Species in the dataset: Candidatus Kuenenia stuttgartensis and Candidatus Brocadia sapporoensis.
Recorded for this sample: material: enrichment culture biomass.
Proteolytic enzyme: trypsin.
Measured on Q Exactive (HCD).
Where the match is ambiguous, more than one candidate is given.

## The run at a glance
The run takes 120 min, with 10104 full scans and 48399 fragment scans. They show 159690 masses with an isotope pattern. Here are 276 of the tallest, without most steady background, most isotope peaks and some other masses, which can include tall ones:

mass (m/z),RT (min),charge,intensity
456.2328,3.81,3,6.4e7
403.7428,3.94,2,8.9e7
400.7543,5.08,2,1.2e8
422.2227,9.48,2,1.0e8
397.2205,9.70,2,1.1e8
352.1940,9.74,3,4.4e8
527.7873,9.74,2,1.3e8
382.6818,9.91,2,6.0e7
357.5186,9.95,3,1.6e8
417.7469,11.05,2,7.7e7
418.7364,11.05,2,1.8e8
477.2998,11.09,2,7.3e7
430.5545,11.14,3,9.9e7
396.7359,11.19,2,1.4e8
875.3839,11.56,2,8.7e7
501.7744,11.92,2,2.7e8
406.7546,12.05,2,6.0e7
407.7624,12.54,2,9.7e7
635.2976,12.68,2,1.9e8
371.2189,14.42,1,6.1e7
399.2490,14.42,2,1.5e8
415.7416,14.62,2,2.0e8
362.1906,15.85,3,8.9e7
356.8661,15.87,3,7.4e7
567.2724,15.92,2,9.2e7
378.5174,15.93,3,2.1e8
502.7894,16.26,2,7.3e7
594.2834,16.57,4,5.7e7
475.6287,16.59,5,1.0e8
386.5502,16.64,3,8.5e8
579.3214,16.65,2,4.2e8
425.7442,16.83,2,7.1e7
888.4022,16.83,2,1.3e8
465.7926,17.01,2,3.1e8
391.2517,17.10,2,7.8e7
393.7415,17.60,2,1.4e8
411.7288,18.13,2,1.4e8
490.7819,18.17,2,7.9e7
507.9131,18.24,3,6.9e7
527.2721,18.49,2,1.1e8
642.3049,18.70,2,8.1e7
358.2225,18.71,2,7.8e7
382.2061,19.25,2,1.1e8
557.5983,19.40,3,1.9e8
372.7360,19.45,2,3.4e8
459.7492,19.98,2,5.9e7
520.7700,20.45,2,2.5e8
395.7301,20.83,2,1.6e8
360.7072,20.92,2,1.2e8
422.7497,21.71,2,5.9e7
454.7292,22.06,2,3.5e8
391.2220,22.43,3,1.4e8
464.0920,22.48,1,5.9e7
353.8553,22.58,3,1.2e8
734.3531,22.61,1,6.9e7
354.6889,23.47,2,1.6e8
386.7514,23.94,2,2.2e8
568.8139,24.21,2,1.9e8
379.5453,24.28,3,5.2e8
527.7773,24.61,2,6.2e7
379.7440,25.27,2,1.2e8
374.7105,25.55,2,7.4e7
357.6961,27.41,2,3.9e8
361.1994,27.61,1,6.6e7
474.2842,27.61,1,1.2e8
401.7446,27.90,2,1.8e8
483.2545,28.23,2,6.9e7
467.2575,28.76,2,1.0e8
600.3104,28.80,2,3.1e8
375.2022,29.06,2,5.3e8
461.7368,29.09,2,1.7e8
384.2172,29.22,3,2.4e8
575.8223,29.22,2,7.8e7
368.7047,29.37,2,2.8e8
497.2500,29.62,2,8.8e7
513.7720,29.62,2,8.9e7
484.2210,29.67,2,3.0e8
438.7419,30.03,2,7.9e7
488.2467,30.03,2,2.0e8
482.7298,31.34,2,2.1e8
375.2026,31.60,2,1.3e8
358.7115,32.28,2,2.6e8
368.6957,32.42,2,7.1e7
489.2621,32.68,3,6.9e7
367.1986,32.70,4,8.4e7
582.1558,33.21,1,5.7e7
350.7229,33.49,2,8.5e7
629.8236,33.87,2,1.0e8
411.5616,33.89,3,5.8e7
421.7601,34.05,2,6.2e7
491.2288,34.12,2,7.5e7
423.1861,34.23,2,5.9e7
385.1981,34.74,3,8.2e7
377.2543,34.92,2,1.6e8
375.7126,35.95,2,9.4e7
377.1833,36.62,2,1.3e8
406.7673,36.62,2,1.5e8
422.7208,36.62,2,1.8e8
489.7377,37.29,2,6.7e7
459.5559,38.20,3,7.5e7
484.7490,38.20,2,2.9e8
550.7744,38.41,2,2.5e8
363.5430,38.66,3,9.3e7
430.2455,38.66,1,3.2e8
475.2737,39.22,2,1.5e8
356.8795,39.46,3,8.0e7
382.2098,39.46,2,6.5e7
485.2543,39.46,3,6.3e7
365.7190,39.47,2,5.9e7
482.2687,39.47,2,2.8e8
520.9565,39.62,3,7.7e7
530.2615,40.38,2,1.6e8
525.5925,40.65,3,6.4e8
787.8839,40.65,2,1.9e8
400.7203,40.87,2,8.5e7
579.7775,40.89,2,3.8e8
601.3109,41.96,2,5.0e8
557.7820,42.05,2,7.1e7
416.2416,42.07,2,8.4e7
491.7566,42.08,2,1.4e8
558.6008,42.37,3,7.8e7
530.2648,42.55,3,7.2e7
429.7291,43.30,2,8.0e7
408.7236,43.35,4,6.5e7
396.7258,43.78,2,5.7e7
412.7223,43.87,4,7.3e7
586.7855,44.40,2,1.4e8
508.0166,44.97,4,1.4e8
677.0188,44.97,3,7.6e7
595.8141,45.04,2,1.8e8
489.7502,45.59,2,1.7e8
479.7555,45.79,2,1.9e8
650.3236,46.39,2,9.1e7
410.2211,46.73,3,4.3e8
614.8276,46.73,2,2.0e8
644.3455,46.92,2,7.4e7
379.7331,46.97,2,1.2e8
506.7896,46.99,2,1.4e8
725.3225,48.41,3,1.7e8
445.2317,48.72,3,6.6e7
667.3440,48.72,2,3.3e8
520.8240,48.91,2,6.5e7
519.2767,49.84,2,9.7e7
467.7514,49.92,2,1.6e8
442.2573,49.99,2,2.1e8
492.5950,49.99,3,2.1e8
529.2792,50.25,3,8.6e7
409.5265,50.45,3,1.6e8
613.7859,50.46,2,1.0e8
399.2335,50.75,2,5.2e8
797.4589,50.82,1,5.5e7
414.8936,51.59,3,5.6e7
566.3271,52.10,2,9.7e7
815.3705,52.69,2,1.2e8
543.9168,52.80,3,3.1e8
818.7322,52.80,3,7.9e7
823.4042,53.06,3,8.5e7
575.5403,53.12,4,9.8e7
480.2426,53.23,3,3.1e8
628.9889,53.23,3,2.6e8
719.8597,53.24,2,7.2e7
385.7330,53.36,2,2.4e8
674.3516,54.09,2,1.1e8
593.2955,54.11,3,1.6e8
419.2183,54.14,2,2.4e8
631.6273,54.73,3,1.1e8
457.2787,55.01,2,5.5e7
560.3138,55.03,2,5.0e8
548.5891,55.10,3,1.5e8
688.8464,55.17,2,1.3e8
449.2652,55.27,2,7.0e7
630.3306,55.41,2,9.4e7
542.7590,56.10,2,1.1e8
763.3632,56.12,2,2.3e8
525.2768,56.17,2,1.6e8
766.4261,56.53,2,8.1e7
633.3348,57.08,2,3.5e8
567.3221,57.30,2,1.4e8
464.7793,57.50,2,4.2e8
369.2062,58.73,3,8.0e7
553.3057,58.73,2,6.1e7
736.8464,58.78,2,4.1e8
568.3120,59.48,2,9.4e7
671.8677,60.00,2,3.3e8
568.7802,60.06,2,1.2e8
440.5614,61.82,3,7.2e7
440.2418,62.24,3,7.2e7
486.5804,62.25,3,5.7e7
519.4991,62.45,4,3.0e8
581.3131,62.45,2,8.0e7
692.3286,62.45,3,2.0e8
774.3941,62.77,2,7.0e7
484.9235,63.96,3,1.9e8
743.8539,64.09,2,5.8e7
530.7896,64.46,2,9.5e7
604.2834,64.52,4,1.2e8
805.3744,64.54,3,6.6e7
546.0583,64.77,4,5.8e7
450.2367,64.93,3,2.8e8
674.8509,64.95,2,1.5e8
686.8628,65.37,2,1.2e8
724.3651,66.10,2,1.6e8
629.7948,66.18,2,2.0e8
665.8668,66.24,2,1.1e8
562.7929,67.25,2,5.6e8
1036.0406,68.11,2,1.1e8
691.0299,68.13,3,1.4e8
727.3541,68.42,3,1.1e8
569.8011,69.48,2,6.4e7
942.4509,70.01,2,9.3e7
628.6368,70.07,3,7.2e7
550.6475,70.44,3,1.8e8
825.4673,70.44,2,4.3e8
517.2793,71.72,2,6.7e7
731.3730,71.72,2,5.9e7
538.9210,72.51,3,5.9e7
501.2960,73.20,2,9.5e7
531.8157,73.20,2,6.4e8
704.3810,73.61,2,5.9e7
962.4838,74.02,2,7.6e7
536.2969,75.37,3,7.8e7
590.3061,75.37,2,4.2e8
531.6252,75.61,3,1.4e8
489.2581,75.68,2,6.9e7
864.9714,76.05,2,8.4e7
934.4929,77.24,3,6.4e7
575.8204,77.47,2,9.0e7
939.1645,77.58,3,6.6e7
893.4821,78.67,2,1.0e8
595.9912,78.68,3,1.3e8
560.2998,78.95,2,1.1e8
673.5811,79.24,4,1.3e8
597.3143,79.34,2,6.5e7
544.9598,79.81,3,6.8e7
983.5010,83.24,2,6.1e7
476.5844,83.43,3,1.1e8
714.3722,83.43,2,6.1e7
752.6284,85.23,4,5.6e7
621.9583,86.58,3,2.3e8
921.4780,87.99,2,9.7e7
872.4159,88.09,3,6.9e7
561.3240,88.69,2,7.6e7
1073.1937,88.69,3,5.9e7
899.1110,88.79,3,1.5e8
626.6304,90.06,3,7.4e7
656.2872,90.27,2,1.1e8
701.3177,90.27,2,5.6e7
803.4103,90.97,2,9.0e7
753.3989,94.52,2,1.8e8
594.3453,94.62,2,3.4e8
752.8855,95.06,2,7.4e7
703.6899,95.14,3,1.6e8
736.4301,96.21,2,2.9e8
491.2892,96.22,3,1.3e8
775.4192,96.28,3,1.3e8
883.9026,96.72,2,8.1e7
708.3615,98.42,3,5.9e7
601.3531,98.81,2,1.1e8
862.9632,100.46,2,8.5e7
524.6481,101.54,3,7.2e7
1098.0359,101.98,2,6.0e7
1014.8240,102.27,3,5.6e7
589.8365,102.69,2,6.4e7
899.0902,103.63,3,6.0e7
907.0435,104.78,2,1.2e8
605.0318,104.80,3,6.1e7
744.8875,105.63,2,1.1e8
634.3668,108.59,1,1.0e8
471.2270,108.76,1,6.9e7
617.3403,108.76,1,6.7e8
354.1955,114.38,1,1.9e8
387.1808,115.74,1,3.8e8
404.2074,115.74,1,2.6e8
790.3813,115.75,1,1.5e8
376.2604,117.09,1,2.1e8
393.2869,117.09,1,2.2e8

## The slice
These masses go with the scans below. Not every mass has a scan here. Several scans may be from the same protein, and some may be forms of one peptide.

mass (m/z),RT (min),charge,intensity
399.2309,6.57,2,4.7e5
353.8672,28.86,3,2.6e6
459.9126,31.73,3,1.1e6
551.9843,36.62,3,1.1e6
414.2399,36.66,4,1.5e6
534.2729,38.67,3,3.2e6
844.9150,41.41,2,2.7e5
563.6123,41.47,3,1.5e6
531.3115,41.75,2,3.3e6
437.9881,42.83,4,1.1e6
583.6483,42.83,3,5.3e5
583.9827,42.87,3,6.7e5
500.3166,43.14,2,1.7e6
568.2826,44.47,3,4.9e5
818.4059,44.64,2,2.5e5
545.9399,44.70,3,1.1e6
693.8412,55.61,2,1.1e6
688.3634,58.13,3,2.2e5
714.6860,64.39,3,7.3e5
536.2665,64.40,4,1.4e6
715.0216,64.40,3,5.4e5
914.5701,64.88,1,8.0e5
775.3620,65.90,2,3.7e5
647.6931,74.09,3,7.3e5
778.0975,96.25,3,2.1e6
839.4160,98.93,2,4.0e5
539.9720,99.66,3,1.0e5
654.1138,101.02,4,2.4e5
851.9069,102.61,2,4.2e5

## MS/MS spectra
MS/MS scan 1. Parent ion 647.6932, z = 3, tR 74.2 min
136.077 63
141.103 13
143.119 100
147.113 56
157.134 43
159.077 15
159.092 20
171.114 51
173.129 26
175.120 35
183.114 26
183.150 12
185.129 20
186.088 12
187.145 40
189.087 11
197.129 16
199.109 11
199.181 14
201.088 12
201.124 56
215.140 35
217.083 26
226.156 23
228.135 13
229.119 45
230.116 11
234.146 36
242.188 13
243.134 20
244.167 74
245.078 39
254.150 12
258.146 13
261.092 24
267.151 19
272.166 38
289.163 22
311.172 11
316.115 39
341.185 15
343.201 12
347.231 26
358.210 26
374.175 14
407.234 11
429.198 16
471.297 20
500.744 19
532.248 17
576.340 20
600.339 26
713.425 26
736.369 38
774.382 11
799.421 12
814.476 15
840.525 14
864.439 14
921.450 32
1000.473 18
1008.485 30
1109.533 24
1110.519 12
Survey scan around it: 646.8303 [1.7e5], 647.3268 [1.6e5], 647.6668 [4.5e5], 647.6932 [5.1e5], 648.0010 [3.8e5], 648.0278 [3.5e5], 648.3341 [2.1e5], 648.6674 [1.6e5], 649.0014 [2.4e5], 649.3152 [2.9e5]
Top hit: IDEAIKELNTTLEINPK
P(correct): 99%
Other candidates: none
Protein: Uncharacterized protein (kustc0695, Q1PW29, Kuenenia stuttgartiensis)
Assigned peaks:
147.113,y1+
201.124,a2+
226.156,y2-H2O+
229.119,b2+
244.167,y2+
316.115,int DEA
341.185,y3-NH3+
358.210,y3+
429.198,b4+
471.297,y4+
600.339,y5+
713.425,y6+
799.421,b7+
814.476,y7+

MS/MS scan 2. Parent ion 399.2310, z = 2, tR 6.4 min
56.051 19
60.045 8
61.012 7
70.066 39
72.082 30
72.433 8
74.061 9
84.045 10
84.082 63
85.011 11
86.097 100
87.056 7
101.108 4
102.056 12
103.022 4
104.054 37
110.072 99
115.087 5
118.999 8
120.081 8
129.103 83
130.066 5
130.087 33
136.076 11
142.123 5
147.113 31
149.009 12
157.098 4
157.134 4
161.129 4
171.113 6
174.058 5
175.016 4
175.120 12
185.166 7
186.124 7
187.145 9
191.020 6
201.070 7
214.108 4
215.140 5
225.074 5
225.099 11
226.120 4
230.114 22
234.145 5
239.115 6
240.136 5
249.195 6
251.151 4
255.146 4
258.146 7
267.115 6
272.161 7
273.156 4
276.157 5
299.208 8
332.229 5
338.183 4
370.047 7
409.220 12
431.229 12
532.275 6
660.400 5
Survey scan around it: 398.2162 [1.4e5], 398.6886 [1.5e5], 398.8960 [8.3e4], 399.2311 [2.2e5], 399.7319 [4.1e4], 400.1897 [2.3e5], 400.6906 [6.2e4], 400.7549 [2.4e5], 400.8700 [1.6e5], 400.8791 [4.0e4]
Top hit: HSLALEK
P(correct): 85%
Other candidates: none
Protein: Peptidylprolyl isomerase (surA, Q1PXC8, Kuenenia stuttgartiensis)
Assigned peaks:
60.045,imm. S
84.045,imm. E-H2O
84.082,imm. K-NH3
86.097,imm. L/I
101.108,imm. K
102.056,imm. E
110.072,imm. H
129.103,y1-H2O+
130.087,y1-NH3+
147.113,y1+
225.099,b2+
258.146,y2-H2O+
272.161,int SLA
276.157,y2+
338.183,b3+
409.220,b4+
660.400,y6+

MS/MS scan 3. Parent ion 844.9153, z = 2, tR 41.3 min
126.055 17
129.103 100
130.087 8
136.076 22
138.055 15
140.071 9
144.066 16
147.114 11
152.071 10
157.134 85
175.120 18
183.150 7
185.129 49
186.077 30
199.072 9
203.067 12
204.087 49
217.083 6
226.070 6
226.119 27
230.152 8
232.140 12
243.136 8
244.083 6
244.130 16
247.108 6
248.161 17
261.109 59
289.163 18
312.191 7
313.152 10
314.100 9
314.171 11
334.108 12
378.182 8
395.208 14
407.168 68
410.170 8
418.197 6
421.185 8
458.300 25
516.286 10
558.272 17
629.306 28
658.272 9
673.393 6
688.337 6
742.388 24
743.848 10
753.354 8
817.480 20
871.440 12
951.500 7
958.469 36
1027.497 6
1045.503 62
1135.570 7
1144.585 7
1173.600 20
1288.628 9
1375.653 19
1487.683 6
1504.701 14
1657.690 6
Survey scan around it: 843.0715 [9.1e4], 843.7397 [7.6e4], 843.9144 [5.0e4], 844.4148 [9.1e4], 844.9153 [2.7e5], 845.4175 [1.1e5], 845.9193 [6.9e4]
Top hit: AIESDKSSEIAYYGR
P(correct): 99%
Other candidates: none
Protein: Uncharacterized protein (kustc0695, Q1PW29, Kuenenia stuttgartiensis)
Assigned peaks:
136.076,imm. Y
157.134,a2+
175.120,y1+
185.129,b2+
199.072,int ES-H2O
203.067,int SD
217.083,int ES
232.140,y2+
243.136,int IE
244.130,int DK
314.171,b3+
378.182,y3-NH3+
395.208,y3+
418.197,int SDKS
558.272,y4+
629.306,y5+
688.337,y12++
742.388,y6+
743.848,y13-H2O++
871.440,y7+
958.469,y8+
1027.497,y9-H2O+
1045.503,y9+
1173.600,y10+
1288.628,y11+
1375.653,y12+
1487.683,y13-NH3+
1504.701,y13+

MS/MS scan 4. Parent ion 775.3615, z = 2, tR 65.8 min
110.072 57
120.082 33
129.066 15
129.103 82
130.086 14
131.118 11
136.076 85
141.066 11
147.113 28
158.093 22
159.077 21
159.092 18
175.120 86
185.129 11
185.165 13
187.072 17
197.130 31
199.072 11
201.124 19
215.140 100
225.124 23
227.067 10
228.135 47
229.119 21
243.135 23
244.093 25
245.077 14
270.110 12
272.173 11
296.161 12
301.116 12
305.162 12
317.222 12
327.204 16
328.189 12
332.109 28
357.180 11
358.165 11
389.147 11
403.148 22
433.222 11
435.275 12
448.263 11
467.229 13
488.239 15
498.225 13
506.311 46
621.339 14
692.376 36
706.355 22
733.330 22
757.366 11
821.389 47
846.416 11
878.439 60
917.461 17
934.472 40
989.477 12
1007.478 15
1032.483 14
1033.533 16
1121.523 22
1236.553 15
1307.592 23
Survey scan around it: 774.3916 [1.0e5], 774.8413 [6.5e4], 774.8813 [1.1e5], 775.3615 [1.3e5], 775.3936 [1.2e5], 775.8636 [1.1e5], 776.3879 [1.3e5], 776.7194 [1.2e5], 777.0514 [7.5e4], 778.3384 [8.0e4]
Top hit: EIADNEGEADAFLR
P(correct): 99%
Other candidates: none
Protein: Peptidylprolyl isomerase (surA, Q1PXC8, Kuenenia stuttgartiensis)
Assigned peaks:
120.082,imm. F
158.093,y1-NH3+
175.120,y1+
215.140,a2+
225.124,b2-H2O+
243.135,b2+
296.161,b3-H2O+
301.116,int ADN
435.275,y3+
506.311,y4+
621.339,y5+
692.376,y6+
878.439,y8+
989.477,y9-H2O+
1007.478,y9+
1121.523,y10+
1236.553,y11+
1307.592,y12+

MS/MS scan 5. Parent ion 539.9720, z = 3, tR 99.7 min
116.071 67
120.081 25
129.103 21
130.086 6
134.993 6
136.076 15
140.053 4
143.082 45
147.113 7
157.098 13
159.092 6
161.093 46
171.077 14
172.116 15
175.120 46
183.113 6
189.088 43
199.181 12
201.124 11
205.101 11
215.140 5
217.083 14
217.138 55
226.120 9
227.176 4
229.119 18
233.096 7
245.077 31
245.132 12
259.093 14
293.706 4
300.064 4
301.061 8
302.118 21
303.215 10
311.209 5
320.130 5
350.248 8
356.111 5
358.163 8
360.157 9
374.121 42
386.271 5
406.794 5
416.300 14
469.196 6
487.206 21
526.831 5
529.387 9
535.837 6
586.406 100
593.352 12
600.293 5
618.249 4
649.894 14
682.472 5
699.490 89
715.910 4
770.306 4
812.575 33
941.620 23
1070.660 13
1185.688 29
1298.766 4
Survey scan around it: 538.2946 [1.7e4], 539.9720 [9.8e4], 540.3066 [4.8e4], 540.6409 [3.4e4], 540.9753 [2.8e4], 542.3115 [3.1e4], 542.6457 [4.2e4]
Top hit: STMLDEEILGLLKR
P(correct): 99%
Other candidates: none
Protein: Peptidylprolyl isomerase (surA, Q1PXC8, Kuenenia stuttgartiensis)
Assigned peaks:
161.093,a2+
171.077,b2-H2O+
175.120,y1+
189.088,b2+
199.181,int IL-CO
201.124,int LD-CO
205.101,int TM-CO
217.083,int DE-CO
217.138,int ML-CO
227.176,int IL
229.119,int LD
233.096,int TM
245.077,int DE
245.132,int ML
259.093,int EE
293.706,y5++
302.118,b3-H2O+
303.215,y2+
320.130,b3+
350.248,y6++
356.111,int DEE-H2O
358.163,int LDE
374.121,int DEE
406.794,y7++
416.300,y3+
487.206,int LDEE
526.831,y9-H2O++
529.387,y4+
535.837,y9++
586.406,y5+
593.352,y10++
649.894,y11++
699.490,y6+
812.575,y7+
941.620,y8+
1070.660,y9+
1185.688,y10+
1298.766,y11+

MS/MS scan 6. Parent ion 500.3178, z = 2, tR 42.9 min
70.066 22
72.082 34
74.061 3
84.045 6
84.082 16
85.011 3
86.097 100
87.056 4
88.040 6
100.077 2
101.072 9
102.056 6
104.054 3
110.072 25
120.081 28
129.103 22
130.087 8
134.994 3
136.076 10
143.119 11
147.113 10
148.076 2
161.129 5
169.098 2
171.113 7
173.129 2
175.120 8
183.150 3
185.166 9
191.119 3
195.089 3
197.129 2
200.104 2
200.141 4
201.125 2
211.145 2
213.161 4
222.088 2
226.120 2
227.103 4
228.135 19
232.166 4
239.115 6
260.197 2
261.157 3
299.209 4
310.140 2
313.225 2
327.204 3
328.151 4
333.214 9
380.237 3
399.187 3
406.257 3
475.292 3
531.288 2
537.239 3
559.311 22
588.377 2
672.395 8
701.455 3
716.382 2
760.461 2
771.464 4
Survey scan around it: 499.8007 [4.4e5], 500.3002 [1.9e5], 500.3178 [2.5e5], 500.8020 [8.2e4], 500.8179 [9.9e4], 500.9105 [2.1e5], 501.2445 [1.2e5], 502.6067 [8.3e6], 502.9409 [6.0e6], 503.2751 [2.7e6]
Top hit: VAQLINTLK
P(correct): 99%
Other candidates: none
Protein: Peptidylprolyl isomerase (surA, Q1PXC8, Kuenenia stuttgartiensis)
Assigned peaks:
72.082,imm. V
74.061,imm. T
84.045,imm. Q-NH3
84.082,imm. K-NH3
86.097,imm. L/I
87.056,imm. N
101.072,imm. Q
129.103,y1-H2O+
130.087,y1-NH3+
143.119,a2+
147.113,y1+
171.113,b2+
260.197,y2+
406.257,y7-H2O++
475.292,y4+
588.377,y5+
701.455,y6+

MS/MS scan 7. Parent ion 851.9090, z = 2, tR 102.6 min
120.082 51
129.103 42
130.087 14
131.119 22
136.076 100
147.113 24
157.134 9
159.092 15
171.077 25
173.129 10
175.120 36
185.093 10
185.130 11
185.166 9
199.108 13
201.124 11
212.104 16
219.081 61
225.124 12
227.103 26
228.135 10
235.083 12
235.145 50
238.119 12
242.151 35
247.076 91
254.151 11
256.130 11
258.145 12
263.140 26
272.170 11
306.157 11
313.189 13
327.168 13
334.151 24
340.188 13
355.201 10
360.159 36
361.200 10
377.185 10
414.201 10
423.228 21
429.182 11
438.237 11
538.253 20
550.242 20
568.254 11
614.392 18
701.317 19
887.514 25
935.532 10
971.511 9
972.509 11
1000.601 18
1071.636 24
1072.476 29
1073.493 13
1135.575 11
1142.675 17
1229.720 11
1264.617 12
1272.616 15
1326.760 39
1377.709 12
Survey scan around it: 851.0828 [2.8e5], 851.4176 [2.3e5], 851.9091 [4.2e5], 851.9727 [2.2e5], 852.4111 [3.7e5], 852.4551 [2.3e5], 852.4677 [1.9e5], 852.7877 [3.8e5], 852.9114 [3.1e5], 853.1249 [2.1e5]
Top hit: DMLASIGSNLYDFEK
P(correct): 99%
Other candidates: none
Protein: Peptidylprolyl isomerase (surA, Q1PXC8, Kuenenia stuttgartiensis)
Assigned peaks:
120.082,imm. F
129.103,y1-H2O+
130.087,y1-NH3+
136.076,imm. Y
147.113,y1+
219.081,a2+
247.076,b2+
258.145,y2-H2O+
360.159,b3+
423.228,y3+
538.253,y4+
701.317,y5+
1272.616,y11+
Probably co-isolated: YVNPSAAINSLLVWR (2+), giving y1+ 175.120, b2+ 263.140, y2+ 361.200, b3+ 377.185, y7+ 887.514, y8+ 1000.601, y9+ 1071.636, y10+ 1142.675, y12+ 1326.760

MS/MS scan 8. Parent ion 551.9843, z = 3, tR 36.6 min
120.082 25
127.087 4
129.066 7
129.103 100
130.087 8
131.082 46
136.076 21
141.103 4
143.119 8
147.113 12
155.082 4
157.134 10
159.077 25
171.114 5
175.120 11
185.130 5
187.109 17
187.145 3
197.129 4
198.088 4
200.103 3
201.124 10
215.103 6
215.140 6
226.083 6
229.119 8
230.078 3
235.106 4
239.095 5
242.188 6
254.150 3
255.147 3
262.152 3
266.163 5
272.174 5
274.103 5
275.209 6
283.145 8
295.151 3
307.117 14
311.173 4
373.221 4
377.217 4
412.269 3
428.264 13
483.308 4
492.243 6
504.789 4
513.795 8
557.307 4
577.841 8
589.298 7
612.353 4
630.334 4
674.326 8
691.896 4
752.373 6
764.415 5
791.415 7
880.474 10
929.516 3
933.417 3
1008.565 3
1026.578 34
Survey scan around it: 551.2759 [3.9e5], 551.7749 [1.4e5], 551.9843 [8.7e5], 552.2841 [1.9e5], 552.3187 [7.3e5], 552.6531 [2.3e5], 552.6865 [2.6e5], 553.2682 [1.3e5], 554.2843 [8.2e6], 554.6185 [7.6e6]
Top hit: SAIDIKPGFIEAHKK
P(correct): 99%
Other candidates: none
Protein: Uncharacterized protein (kustc0695, Q1PW29, Kuenenia stuttgartiensis)
Assigned peaks:
120.082,imm. F
129.103,y1-H2O+
130.087,y1-NH3+
131.082,a2+
147.113,y1+
159.077,b2+
254.150,b3-H2O+
275.209,y2+
412.269,y3+
483.308,y4+
504.789,y9-H2O++
513.795,y9++
577.841,y10++
612.353,y5+
691.896,y12++
929.516,b9+
1008.565,y9-H2O+
1026.578,y9+

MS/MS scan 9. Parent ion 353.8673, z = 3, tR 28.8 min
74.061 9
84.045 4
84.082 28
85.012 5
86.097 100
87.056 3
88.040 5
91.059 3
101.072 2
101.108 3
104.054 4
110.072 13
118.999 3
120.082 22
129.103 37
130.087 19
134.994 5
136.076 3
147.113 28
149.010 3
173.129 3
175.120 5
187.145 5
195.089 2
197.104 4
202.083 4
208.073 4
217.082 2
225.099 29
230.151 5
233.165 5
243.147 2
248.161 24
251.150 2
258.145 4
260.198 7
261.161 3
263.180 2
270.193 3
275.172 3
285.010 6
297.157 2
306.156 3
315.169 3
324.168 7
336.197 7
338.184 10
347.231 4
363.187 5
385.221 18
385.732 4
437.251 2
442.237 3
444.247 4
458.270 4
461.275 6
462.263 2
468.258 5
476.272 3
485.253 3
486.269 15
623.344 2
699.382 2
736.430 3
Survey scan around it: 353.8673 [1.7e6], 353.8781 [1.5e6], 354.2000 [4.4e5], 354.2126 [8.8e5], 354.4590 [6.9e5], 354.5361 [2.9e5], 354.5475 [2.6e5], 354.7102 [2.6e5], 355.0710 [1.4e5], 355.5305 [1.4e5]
Top hit: VSHIFIDTK
P(correct): 99%
Other candidates: none
Protein: Peptidylprolyl isomerase (surA, Q1PXC8, Kuenenia stuttgartiensis)
Assigned peaks:
74.061,y1++
84.082,imm. K-NH3
86.097,imm. L/I
88.040,imm. D
101.108,imm. K
110.072,imm. H
120.082,imm. F
129.103,y1-H2O+
130.087,y1-NH3+
147.113,y1+
197.104,int SH-CO
217.082,int DT
225.099,int SH
230.151,y2-H2O+
233.165,int IF-CO
248.161,y2+
251.150,int HI
261.161,int IF
306.156,b3-H2O+
324.168,b3+
338.184,int SHI
363.187,y3+
437.251,b4+
458.270,y4-H2O+
476.272,y4+
485.253,int SHIF
623.344,y5+
736.430,y6+

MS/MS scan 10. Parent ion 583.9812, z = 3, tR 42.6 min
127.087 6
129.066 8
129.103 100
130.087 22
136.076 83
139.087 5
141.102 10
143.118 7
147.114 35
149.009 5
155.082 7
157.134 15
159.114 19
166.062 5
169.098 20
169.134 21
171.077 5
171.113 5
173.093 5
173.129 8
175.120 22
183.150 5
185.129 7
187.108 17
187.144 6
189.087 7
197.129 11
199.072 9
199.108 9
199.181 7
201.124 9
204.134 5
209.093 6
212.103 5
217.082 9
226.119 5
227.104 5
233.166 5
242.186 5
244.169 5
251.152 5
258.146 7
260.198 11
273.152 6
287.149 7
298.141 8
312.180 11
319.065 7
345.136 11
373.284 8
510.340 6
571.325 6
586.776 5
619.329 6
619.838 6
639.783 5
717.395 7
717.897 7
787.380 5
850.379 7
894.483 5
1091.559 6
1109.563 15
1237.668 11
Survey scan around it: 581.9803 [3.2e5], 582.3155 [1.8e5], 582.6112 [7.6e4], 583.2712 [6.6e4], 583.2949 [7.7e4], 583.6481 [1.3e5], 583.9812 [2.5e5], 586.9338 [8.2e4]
Top hit: VSEPVKSEYGYHLIK selected as M+1
P(correct): 99%
Other candidates: none
Protein: Peptidylprolyl isomerase (surA, Q1PXC8, Kuenenia stuttgartiensis)
Assigned peaks:
129.103,y1-H2O+
130.087,y1-NH3+
136.076,imm. Y
147.114,y1+
159.114,a2+
169.098,b2-H2O+
187.108,b2+
187.144,y3++
242.186,y2-H2O+
260.198,y2+
298.141,b3-H2O+
312.180,b6-NH3++
373.284,y3+
510.340,y4+
619.329,y10++
717.395,y12++
717.897,y12++ isotope
1091.559,y9-H2O+
1109.563,y9+
1237.668,y10+

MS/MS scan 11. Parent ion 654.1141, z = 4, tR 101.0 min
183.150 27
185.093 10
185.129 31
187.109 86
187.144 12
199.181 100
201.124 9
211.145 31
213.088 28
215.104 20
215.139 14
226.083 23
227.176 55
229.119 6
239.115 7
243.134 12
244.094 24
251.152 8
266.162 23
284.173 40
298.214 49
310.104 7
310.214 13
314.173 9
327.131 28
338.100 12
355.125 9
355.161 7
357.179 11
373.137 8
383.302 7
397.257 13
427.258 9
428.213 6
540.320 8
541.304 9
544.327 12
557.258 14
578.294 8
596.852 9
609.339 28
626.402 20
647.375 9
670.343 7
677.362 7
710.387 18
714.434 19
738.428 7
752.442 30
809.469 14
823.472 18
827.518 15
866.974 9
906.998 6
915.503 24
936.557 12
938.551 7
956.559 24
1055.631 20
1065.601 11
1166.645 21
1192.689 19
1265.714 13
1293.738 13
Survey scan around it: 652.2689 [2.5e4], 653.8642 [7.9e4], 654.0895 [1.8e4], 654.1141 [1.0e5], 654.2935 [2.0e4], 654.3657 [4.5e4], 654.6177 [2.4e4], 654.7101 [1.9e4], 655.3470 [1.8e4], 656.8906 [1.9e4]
Top hit: IIAIENEPDNPLTHVELGLFLHK selected as M+1
P(correct): 95%
Other candidates: none
Protein: Uncharacterized protein (kustc0695, Q1PW29, Kuenenia stuttgartiensis)
Assigned peaks:
183.150,int PL-CO
185.093,int PD-CO
185.129,int IA
187.144,int LT-CO
199.181,a2+
201.124,int VE-CO
211.145,int PL
213.088,int PD
215.139,int LT
226.083,int EN-H2O
227.176,b2+
229.119,int VE
239.115,int TH
243.134,int IE
244.094,int EN
251.152,int LH
266.162,y2-H2O+
284.173,y2+
298.214,b3+
314.173,int AIE
327.131,int PDN
355.125,int ENE-H2O
357.179,int IEN
373.137,int ENE
397.257,y3+
427.258,int IAIE
428.213,int AIEN
544.327,y4+
596.852,y10++
647.375,y11++
677.362,int PLTHVE
714.434,y6+
752.442,y13++
809.469,y14++
827.518,y7+
866.974,y15++
906.998,y16-NH3++
915.503,y16++
938.551,y8-H2O+
956.559,y8+
1055.631,y9+
1192.689,y10+
1293.738,y11+

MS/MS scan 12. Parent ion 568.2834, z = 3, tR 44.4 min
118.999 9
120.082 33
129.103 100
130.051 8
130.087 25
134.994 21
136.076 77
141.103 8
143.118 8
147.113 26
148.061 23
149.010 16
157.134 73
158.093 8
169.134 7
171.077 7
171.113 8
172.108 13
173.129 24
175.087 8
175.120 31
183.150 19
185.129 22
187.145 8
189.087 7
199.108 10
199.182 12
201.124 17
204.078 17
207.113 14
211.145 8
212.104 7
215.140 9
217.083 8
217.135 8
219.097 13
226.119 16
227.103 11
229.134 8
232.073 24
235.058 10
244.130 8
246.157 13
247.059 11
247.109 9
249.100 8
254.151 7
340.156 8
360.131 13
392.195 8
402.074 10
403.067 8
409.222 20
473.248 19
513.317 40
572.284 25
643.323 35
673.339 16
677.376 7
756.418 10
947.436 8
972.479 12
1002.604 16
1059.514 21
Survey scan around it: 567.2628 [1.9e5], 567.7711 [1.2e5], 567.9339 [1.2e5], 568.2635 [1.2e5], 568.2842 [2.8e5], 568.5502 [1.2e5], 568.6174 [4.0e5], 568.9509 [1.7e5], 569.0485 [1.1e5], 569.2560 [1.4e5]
Top hit: AIESDKSSEIAYYGR[Methyl]
P(correct): 45%
Other candidates: none
Protein: Uncharacterized protein (kustc0695, Q1PW29, Kuenenia stuttgartiensis), if the peptide is right
Assigned peaks:
136.076,imm. Y
157.134,a2+
172.108,y1-NH3+
185.129,b2+
246.157,y2+
392.195,y3-NH3+
409.222,y3+
572.284,y4+
643.323,y5+
947.436,b9+
972.479,y8+
1059.514,y9+

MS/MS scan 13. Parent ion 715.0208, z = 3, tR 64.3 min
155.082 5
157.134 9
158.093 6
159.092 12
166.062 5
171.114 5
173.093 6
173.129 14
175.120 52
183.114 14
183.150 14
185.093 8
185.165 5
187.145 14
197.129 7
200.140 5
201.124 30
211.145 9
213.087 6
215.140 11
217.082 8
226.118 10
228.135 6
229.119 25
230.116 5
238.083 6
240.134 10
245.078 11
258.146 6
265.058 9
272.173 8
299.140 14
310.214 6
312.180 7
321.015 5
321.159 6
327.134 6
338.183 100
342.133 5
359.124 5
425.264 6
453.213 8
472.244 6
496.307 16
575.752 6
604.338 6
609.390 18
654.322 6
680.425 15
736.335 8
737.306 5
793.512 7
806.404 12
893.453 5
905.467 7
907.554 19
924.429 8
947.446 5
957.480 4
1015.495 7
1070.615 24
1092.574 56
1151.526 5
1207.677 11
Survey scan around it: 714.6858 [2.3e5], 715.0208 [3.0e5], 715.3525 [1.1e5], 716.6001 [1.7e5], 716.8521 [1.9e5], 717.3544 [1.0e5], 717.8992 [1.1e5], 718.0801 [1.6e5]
Top hit: IDENYDNAHYNLAIALHR selected as M+1
P(correct): 95%
Other candidates: none
Protein: Uncharacterized protein (kustc0695, Q1PW29, Kuenenia stuttgartiensis)
Assigned peaks:
158.093,y1-NH3+
175.120,y1+
201.124,a2+
229.119,b2+
312.180,y2+
359.124,int DEN
425.264,y3+
496.307,y4+
604.338,y10++
609.390,y5+
680.425,y6+
793.512,y7+
907.554,y8+
957.480,y16++
1070.615,y9+
1207.677,y10+

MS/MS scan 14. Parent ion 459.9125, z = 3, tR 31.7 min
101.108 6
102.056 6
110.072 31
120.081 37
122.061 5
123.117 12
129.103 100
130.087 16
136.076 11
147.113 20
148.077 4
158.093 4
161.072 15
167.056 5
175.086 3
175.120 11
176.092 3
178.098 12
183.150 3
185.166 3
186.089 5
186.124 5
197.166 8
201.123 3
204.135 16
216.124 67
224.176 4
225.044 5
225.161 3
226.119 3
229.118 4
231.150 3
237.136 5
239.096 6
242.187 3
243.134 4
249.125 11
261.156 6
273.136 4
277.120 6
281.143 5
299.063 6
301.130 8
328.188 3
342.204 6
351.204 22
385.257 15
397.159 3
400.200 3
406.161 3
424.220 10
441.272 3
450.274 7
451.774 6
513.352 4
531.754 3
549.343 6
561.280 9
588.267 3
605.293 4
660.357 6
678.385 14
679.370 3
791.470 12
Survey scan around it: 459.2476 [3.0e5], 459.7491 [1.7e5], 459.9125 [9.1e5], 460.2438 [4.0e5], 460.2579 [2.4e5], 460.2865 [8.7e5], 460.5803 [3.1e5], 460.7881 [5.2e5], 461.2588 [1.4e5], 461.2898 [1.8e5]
Top hit: KFEEALVHYNK
P(correct): 99%
Other candidates: none
Protein: Uncharacterized protein (kustc0695, Q1PW29, Kuenenia stuttgartiensis)
Assigned peaks:
101.108,a1+
102.056,imm. E
110.072,imm. H
120.081,imm. F
129.103,y1-H2O+
130.087,y1-NH3+
136.076,imm. Y
147.113,y1+
261.156,y2+
281.143,y4++
400.200,int VHY
406.161,int FEE
424.220,y3+
561.280,y4+
588.267,b5-NH3+
605.293,b5+
Probably co-isolated: KLEVVFGK (2+), giving y2+ 204.135, b2+ 242.187, y3+ 351.204, y4+ 450.274, y5+ 549.343, y6+ 678.385, y7+ 791.470

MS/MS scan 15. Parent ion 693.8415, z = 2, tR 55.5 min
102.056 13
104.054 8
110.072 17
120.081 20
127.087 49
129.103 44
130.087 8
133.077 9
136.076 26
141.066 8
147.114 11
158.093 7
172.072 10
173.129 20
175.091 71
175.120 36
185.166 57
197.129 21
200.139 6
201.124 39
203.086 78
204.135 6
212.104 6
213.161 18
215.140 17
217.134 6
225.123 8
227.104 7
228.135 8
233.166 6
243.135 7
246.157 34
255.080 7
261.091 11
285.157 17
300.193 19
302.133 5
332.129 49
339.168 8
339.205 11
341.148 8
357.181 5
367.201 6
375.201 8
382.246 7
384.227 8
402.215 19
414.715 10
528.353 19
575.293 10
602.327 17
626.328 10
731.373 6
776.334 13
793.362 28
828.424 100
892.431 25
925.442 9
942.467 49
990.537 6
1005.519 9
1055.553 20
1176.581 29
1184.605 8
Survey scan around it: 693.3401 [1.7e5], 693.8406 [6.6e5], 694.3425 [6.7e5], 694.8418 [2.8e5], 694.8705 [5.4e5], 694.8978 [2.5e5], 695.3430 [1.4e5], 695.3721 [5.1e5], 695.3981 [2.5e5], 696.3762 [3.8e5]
Top hit: AMEINPENIEAR
P(correct): 99%
Other candidates: none
Protein: Uncharacterized protein (kustc0695, Q1PW29, Kuenenia stuttgartiensis)
Assigned peaks:
102.056,imm. E
104.054,imm. M
158.093,y1-NH3+
175.091,a2+
175.120,y1+
200.139,int IN-CO
203.086,b2+
212.104,int NP
215.140,int EI-CO
225.123,int EI-H2O
227.104,int PE
228.135,int IN
243.135,int EI
246.157,y2+
261.091,int ME
332.129,b3+
339.168,int EIN-H2O
341.148,int NPE
357.181,int EIN
375.201,y3+
414.715,y7++
602.327,y5+
731.373,y6+
828.424,y7+
925.442,y8-NH3+
942.467,y8+
1055.553,y9+
1184.605,y10+

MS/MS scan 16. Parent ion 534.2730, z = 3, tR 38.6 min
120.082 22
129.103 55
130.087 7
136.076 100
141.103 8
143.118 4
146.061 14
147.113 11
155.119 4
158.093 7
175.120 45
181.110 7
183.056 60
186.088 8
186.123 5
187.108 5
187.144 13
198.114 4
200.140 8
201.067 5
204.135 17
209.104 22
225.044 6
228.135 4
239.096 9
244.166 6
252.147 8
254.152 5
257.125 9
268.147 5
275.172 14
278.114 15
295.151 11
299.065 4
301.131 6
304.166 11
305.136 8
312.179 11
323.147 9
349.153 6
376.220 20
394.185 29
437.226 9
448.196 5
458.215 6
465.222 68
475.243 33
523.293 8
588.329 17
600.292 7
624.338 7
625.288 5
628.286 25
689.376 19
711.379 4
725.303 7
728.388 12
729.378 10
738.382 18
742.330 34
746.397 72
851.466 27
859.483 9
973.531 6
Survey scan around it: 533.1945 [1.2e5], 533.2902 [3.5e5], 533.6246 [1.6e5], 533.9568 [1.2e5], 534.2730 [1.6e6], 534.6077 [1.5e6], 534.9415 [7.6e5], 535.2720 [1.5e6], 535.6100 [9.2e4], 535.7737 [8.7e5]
Top hit: HANAAYNIGTIYHR
P(correct): 99%
Other candidates: none
Protein: Uncharacterized protein (kustc0695, Q1PW29, Kuenenia stuttgartiensis)
Assigned peaks:
136.076,imm. Y
158.093,y1-NH3+
175.120,y1+
181.110,a2+
186.088,int AN
200.140,int NI-CO
209.104,b2+
228.135,int NI
257.125,int ANA
278.114,int YN
295.151,a3+
301.131,int YH
305.136,b3-H2O+
312.179,y2+
323.147,b3+
349.153,int AYN
394.185,b4+
437.226,a5+
448.196,b5-NH3+
458.215,y3-NH3+
465.222,b5+
475.243,y3+
588.329,y4+
600.292,a6+
628.286,b6+
689.376,y5+
725.303,b7-NH3+
728.388,y6-H2O+
729.378,y6-NH3+
742.330,b7+
746.397,y6+
859.483,y7+
973.531,y8+

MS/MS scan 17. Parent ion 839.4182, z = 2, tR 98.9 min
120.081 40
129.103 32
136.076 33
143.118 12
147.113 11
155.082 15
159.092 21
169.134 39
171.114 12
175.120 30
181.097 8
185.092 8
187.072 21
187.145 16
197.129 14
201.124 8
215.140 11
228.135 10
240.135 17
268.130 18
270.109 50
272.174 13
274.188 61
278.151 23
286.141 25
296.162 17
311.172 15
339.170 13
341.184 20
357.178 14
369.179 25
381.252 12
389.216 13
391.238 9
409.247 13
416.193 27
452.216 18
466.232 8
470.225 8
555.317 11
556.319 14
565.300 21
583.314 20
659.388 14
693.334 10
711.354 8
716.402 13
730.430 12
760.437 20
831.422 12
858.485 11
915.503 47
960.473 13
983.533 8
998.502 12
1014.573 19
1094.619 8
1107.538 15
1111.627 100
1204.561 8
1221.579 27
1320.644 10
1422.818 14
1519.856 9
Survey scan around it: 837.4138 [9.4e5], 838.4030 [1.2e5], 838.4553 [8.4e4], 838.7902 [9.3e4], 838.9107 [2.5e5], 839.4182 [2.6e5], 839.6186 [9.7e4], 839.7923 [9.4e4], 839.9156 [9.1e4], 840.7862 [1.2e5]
Top hit: EGVAVNFEDVIDDVR selected as M+1
P(correct): 99%
Other candidates: none
Protein: Peptidylprolyl isomerase (surA, Q1PXC8, Kuenenia stuttgartiensis)
Assigned peaks:
120.081,imm. F
175.120,y1+
187.072,b2+
228.135,int GVA
268.130,b3-H2O+
274.188,y2+
286.141,b3+
339.170,b4-H2O+
357.178,b4+
389.216,y3+
716.402,y6+
831.422,y7+
960.473,y8+
1107.538,y9+
1204.561,y10-NH3+
1221.579,y10+
1320.644,y11+

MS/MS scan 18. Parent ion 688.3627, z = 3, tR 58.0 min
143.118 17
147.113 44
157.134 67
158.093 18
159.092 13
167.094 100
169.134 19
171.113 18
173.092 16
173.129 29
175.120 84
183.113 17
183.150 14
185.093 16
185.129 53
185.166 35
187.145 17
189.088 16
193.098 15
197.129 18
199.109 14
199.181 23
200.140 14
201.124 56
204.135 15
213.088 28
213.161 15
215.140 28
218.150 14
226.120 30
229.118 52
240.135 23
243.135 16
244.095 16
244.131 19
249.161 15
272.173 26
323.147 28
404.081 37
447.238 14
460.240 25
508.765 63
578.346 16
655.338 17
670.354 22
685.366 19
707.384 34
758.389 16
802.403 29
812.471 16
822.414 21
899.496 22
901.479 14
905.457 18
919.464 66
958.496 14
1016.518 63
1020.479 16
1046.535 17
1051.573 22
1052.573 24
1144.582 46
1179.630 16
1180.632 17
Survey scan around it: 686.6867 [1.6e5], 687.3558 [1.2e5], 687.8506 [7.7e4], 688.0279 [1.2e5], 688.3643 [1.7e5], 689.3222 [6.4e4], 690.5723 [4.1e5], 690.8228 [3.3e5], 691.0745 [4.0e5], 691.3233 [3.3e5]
Top hit: LAETFDKIGAPPDEFQKR selected as M+1
P(correct): 90%
Other candidates: none
Protein: Uncharacterized protein (kustc0695, Q1PW29, Kuenenia stuttgartiensis)
Assigned peaks:
157.134,a2+
158.093,y1-NH3+
175.120,y1+
185.129,b2+
226.120,int GAP
460.240,y7++
508.765,y8++
578.346,y4+
707.384,y5+
822.414,y6+
901.479,b8-NH3+
919.464,y7+
958.496,b9-NH3+
1016.518,y8+
1144.582,y10+

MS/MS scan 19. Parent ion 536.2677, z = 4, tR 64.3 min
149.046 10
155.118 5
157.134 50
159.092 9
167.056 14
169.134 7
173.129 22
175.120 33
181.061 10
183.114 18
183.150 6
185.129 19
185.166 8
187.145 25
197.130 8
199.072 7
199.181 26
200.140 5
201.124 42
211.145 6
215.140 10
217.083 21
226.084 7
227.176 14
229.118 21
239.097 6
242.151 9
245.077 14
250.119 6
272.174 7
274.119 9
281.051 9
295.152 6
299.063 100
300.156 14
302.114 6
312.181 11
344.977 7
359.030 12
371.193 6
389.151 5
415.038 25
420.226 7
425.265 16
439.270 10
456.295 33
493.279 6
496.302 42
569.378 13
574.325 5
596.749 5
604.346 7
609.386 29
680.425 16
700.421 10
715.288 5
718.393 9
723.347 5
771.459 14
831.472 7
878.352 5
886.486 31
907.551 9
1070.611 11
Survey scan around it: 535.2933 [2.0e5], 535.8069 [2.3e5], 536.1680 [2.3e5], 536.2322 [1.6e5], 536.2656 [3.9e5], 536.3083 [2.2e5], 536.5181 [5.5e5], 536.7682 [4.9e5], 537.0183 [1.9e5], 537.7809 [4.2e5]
Top hit: IDENYDNAHYNLAIALHR
P(correct): 99%
Other candidates: none
Protein: Uncharacterized protein (kustc0695, Q1PW29, Kuenenia stuttgartiensis)
Assigned peaks:
175.120,y1+
201.124,a2+
229.118,b2+
295.152,y2-NH3+
312.181,y2+
425.265,y3+
496.302,y4+
604.346,y10++
609.386,y5+
680.425,y6+
907.551,y8+
1070.611,y9+

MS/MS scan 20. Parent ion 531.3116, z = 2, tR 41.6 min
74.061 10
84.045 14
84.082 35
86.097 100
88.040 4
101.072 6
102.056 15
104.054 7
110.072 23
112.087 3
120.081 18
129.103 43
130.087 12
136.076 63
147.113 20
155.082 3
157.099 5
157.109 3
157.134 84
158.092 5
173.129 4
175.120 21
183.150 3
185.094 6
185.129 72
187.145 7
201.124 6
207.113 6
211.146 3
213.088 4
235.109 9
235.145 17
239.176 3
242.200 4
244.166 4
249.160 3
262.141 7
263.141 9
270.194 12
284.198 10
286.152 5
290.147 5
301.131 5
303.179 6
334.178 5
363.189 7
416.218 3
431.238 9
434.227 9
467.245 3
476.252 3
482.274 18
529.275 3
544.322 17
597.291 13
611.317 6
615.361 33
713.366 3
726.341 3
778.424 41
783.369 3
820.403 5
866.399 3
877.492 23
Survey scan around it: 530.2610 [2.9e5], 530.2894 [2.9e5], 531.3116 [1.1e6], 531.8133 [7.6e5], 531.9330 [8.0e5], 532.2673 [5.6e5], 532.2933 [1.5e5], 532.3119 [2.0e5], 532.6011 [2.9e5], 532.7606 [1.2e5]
Top hit: AIVYALQQR
P(correct): 99%
Other candidates: none
Protein: Uncharacterized protein (kustc0695, Q1PW29, Kuenenia stuttgartiensis)
Assigned peaks:
84.045,imm. Q-NH3
86.097,imm. L/I
101.072,imm. Q
112.087,imm. R-NH3
136.076,imm. Y
157.109,y1-H2O+
157.134,a2+
158.092,y1-NH3+
175.120,y1+
185.129,b2+
207.113,int YA-CO
235.109,int YA
235.145,int VY-CO
263.141,int VY
284.198,b3+
286.152,y2-NH3+
303.179,y2+
334.178,int VYA
431.238,y3+
476.252,int YALQ
544.322,y4+
615.361,y5+
778.424,y6+
877.492,y7+

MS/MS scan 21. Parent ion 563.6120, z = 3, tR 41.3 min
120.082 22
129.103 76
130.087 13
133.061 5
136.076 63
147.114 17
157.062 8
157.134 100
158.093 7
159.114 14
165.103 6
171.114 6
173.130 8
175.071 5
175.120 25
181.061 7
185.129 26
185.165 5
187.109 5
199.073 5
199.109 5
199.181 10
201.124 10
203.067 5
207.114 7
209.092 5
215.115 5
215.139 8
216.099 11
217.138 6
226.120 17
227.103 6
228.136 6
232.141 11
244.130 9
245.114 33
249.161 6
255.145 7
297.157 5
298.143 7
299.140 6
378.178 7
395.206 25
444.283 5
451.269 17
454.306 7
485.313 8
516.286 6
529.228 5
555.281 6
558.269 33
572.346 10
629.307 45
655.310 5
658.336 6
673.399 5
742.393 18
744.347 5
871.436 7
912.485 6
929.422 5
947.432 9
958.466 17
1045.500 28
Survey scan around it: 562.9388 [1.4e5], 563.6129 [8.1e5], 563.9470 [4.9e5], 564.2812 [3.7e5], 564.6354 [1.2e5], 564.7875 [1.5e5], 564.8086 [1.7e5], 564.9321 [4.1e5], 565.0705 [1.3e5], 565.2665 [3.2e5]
The same neutral mass as scan 3, in a different charge state and at about the same time. Shared peaks include that scan's y2+, y3+, y4+, y5+, y6+, y7+, y8+ and y9+.
Top hit: AIESDKSSEIAYYGR
P(correct): 99%
Other candidates: none
Protein: Uncharacterized protein (kustc0695, Q1PW29, Kuenenia stuttgartiensis)
Assigned peaks:
136.076,imm. Y
157.062,int SS-H2O
157.134,a2+
158.093,y1-NH3+
175.071,int SS
175.120,y1+
185.129,b2+
203.067,int SD
215.115,y2-NH3+
232.141,y2+
244.130,int DK
378.178,y3-NH3+
395.206,y3+
558.269,y4+
629.307,y5+
742.393,y6+
871.436,y7+
929.422,b9-H2O+
947.432,b9+
958.466,y8+
1045.500,y9+

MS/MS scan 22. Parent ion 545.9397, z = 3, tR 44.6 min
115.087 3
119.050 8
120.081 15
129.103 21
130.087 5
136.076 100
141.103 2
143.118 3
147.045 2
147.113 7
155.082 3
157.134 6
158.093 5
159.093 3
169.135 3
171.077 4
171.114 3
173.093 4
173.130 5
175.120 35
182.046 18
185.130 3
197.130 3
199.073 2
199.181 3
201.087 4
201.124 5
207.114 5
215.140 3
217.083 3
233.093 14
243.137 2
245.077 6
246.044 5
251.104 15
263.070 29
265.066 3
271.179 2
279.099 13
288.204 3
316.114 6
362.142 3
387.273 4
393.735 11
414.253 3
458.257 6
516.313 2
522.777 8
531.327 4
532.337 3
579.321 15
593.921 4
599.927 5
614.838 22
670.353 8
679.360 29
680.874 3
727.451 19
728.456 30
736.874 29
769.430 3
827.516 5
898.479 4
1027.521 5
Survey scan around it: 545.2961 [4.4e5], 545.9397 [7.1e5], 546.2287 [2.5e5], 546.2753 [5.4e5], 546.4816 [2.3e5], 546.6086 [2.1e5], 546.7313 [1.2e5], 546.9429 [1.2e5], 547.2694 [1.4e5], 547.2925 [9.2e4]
Top hit: YDEALEENREVLR
P(correct): 99%
Other candidates: none
Protein: Uncharacterized protein (kustc0695, Q1PW29, Kuenenia stuttgartiensis)
Assigned peaks:
136.076,imm. Y
157.134,int AL-CO
158.093,y1-NH3+
173.093,int EA-CO
175.120,y1+
185.130,int AL
201.087,int EA
215.140,int LE-CO
217.083,int DE-CO
243.137,int LE
245.077,int DE
251.104,a2+
271.179,y2-NH3+
279.099,b2+
288.204,y2+
316.114,int DEA
387.273,y3+
393.735,y6++
458.257,y7++
516.313,y4+
522.777,y8++
579.321,y9++
614.838,y10++
670.353,y11-H2O++
679.360,y11++
736.874,y12++
769.430,y6-NH3+
898.479,y7-NH3+
1027.521,y8-NH3+

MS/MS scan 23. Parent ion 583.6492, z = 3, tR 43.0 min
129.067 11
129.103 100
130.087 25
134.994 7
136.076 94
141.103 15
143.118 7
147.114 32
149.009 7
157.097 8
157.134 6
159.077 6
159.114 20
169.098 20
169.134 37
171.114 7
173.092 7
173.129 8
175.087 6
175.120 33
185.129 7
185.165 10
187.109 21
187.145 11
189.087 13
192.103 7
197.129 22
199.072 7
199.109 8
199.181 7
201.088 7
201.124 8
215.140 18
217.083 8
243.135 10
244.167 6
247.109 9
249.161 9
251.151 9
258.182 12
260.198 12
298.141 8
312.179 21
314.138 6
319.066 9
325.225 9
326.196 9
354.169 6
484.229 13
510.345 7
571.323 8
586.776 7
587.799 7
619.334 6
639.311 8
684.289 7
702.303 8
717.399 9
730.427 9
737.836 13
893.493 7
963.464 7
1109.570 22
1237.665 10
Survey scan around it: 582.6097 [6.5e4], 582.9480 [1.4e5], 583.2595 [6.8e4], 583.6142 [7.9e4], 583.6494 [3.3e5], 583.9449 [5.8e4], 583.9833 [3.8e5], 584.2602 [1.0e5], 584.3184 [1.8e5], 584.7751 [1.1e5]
Top hit: VSEPVKSEYGYHLIK
P(correct): 99%
Other candidates: none
Protein: Peptidylprolyl isomerase (surA, Q1PXC8, Kuenenia stuttgartiensis)
Assigned peaks:
129.103,y1-H2O+
130.087,y1-NH3+
136.076,imm. Y
147.114,y1+
159.114,a2+
169.098,b2-H2O+
187.109,b2+
187.145,y3++
260.198,y2+
298.141,b3-H2O+
312.179,b6-NH3++
314.138,int SEP
325.225,int PVK
510.345,y4+
619.334,y10++
717.399,y12++
730.427,y6+
893.493,y7+
1109.570,y9+
1237.665,y10+

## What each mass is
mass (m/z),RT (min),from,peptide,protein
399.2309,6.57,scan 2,HSLALEK,surA
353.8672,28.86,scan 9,VSHIFIDTK,surA
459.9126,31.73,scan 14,KFEEALVHYNK,Uncharacterized protein (Q1PW29)
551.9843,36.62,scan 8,SAIDIKPGFIEAHKK,Uncharacterized protein (Q1PW29)
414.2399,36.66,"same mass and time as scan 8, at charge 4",SAIDIKPGFIEAHKK,Uncharacterized protein (Q1PW29)
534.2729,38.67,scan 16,HANAAYNIGTIYHR,Uncharacterized protein (Q1PW29)
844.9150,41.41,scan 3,AIESDKSSEIAYYGR,Uncharacterized protein (Q1PW29)
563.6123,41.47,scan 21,AIESDKSSEIAYYGR,Uncharacterized protein (Q1PW29)
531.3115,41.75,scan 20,AIVYALQQR,Uncharacterized protein (Q1PW29)
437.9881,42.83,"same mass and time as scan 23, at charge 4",VSEPVKSEYGYHLIK,surA
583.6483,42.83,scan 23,VSEPVKSEYGYHLIK,surA
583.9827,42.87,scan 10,VSEPVKSEYGYHLIK selected as M+1,surA
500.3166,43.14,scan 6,VAQLINTLK,surA
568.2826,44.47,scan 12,AIESDKSSEIAYYGR[Methyl] (only a guess),"Uncharacterized protein (Q1PW29), if the peptide is right"
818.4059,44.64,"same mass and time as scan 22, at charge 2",YDEALEENREVLR,Uncharacterized protein (Q1PW29)
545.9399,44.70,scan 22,YDEALEENREVLR,Uncharacterized protein (Q1PW29)
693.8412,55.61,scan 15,AMEINPENIEAR,Uncharacterized protein (Q1PW29)
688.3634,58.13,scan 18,LAETFDKIGAPPDEFQKR selected as M+1,Uncharacterized protein (Q1PW29)
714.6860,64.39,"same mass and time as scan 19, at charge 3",IDENYDNAHYNLAIALHR,Uncharacterized protein (Q1PW29)
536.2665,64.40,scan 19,IDENYDNAHYNLAIALHR,Uncharacterized protein (Q1PW29)
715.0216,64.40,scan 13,IDENYDNAHYNLAIALHR selected as M+1,Uncharacterized protein (Q1PW29)
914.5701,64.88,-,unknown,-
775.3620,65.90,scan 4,EIADNEGEADAFLR,surA
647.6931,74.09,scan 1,IDEAIKELNTTLEINPK,Uncharacterized protein (Q1PW29)
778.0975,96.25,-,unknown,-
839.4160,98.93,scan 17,EGVAVNFEDVIDDVR selected as M+1,surA
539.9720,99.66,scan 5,STMLDEEILGLLKR,surA
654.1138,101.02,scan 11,IIAIENEPDNPLTHVELGLFLHK selected as M+1,Uncharacterized protein (Q1PW29)
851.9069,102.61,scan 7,DMLASIGSNLYDFEK,surA

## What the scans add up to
- Scans 1, 3, 8, 11, 13, 14, 15, 16, 18, 19, 20, 21 and 22: 11 peptides of Uncharacterized protein (kustc0695, Q1PW29, Kuenenia stuttgartiensis). These scans cover residues 80-94, 113-168, 219-236, 240-256, 273-295, 299-320 and 325-338 of its 433 residues. Scan 12 may belong here too.
- Scans 2, 4, 5, 6, 7, 9, 10, 17 and 23: 8 peptides of Peptidylprolyl isomerase (surA, Q1PXC8, Kuenenia stuttgartiensis). These scans cover residues 104-132, 136-142, 171-179, 190-198, 252-266 and 272-300 of its 311 residues.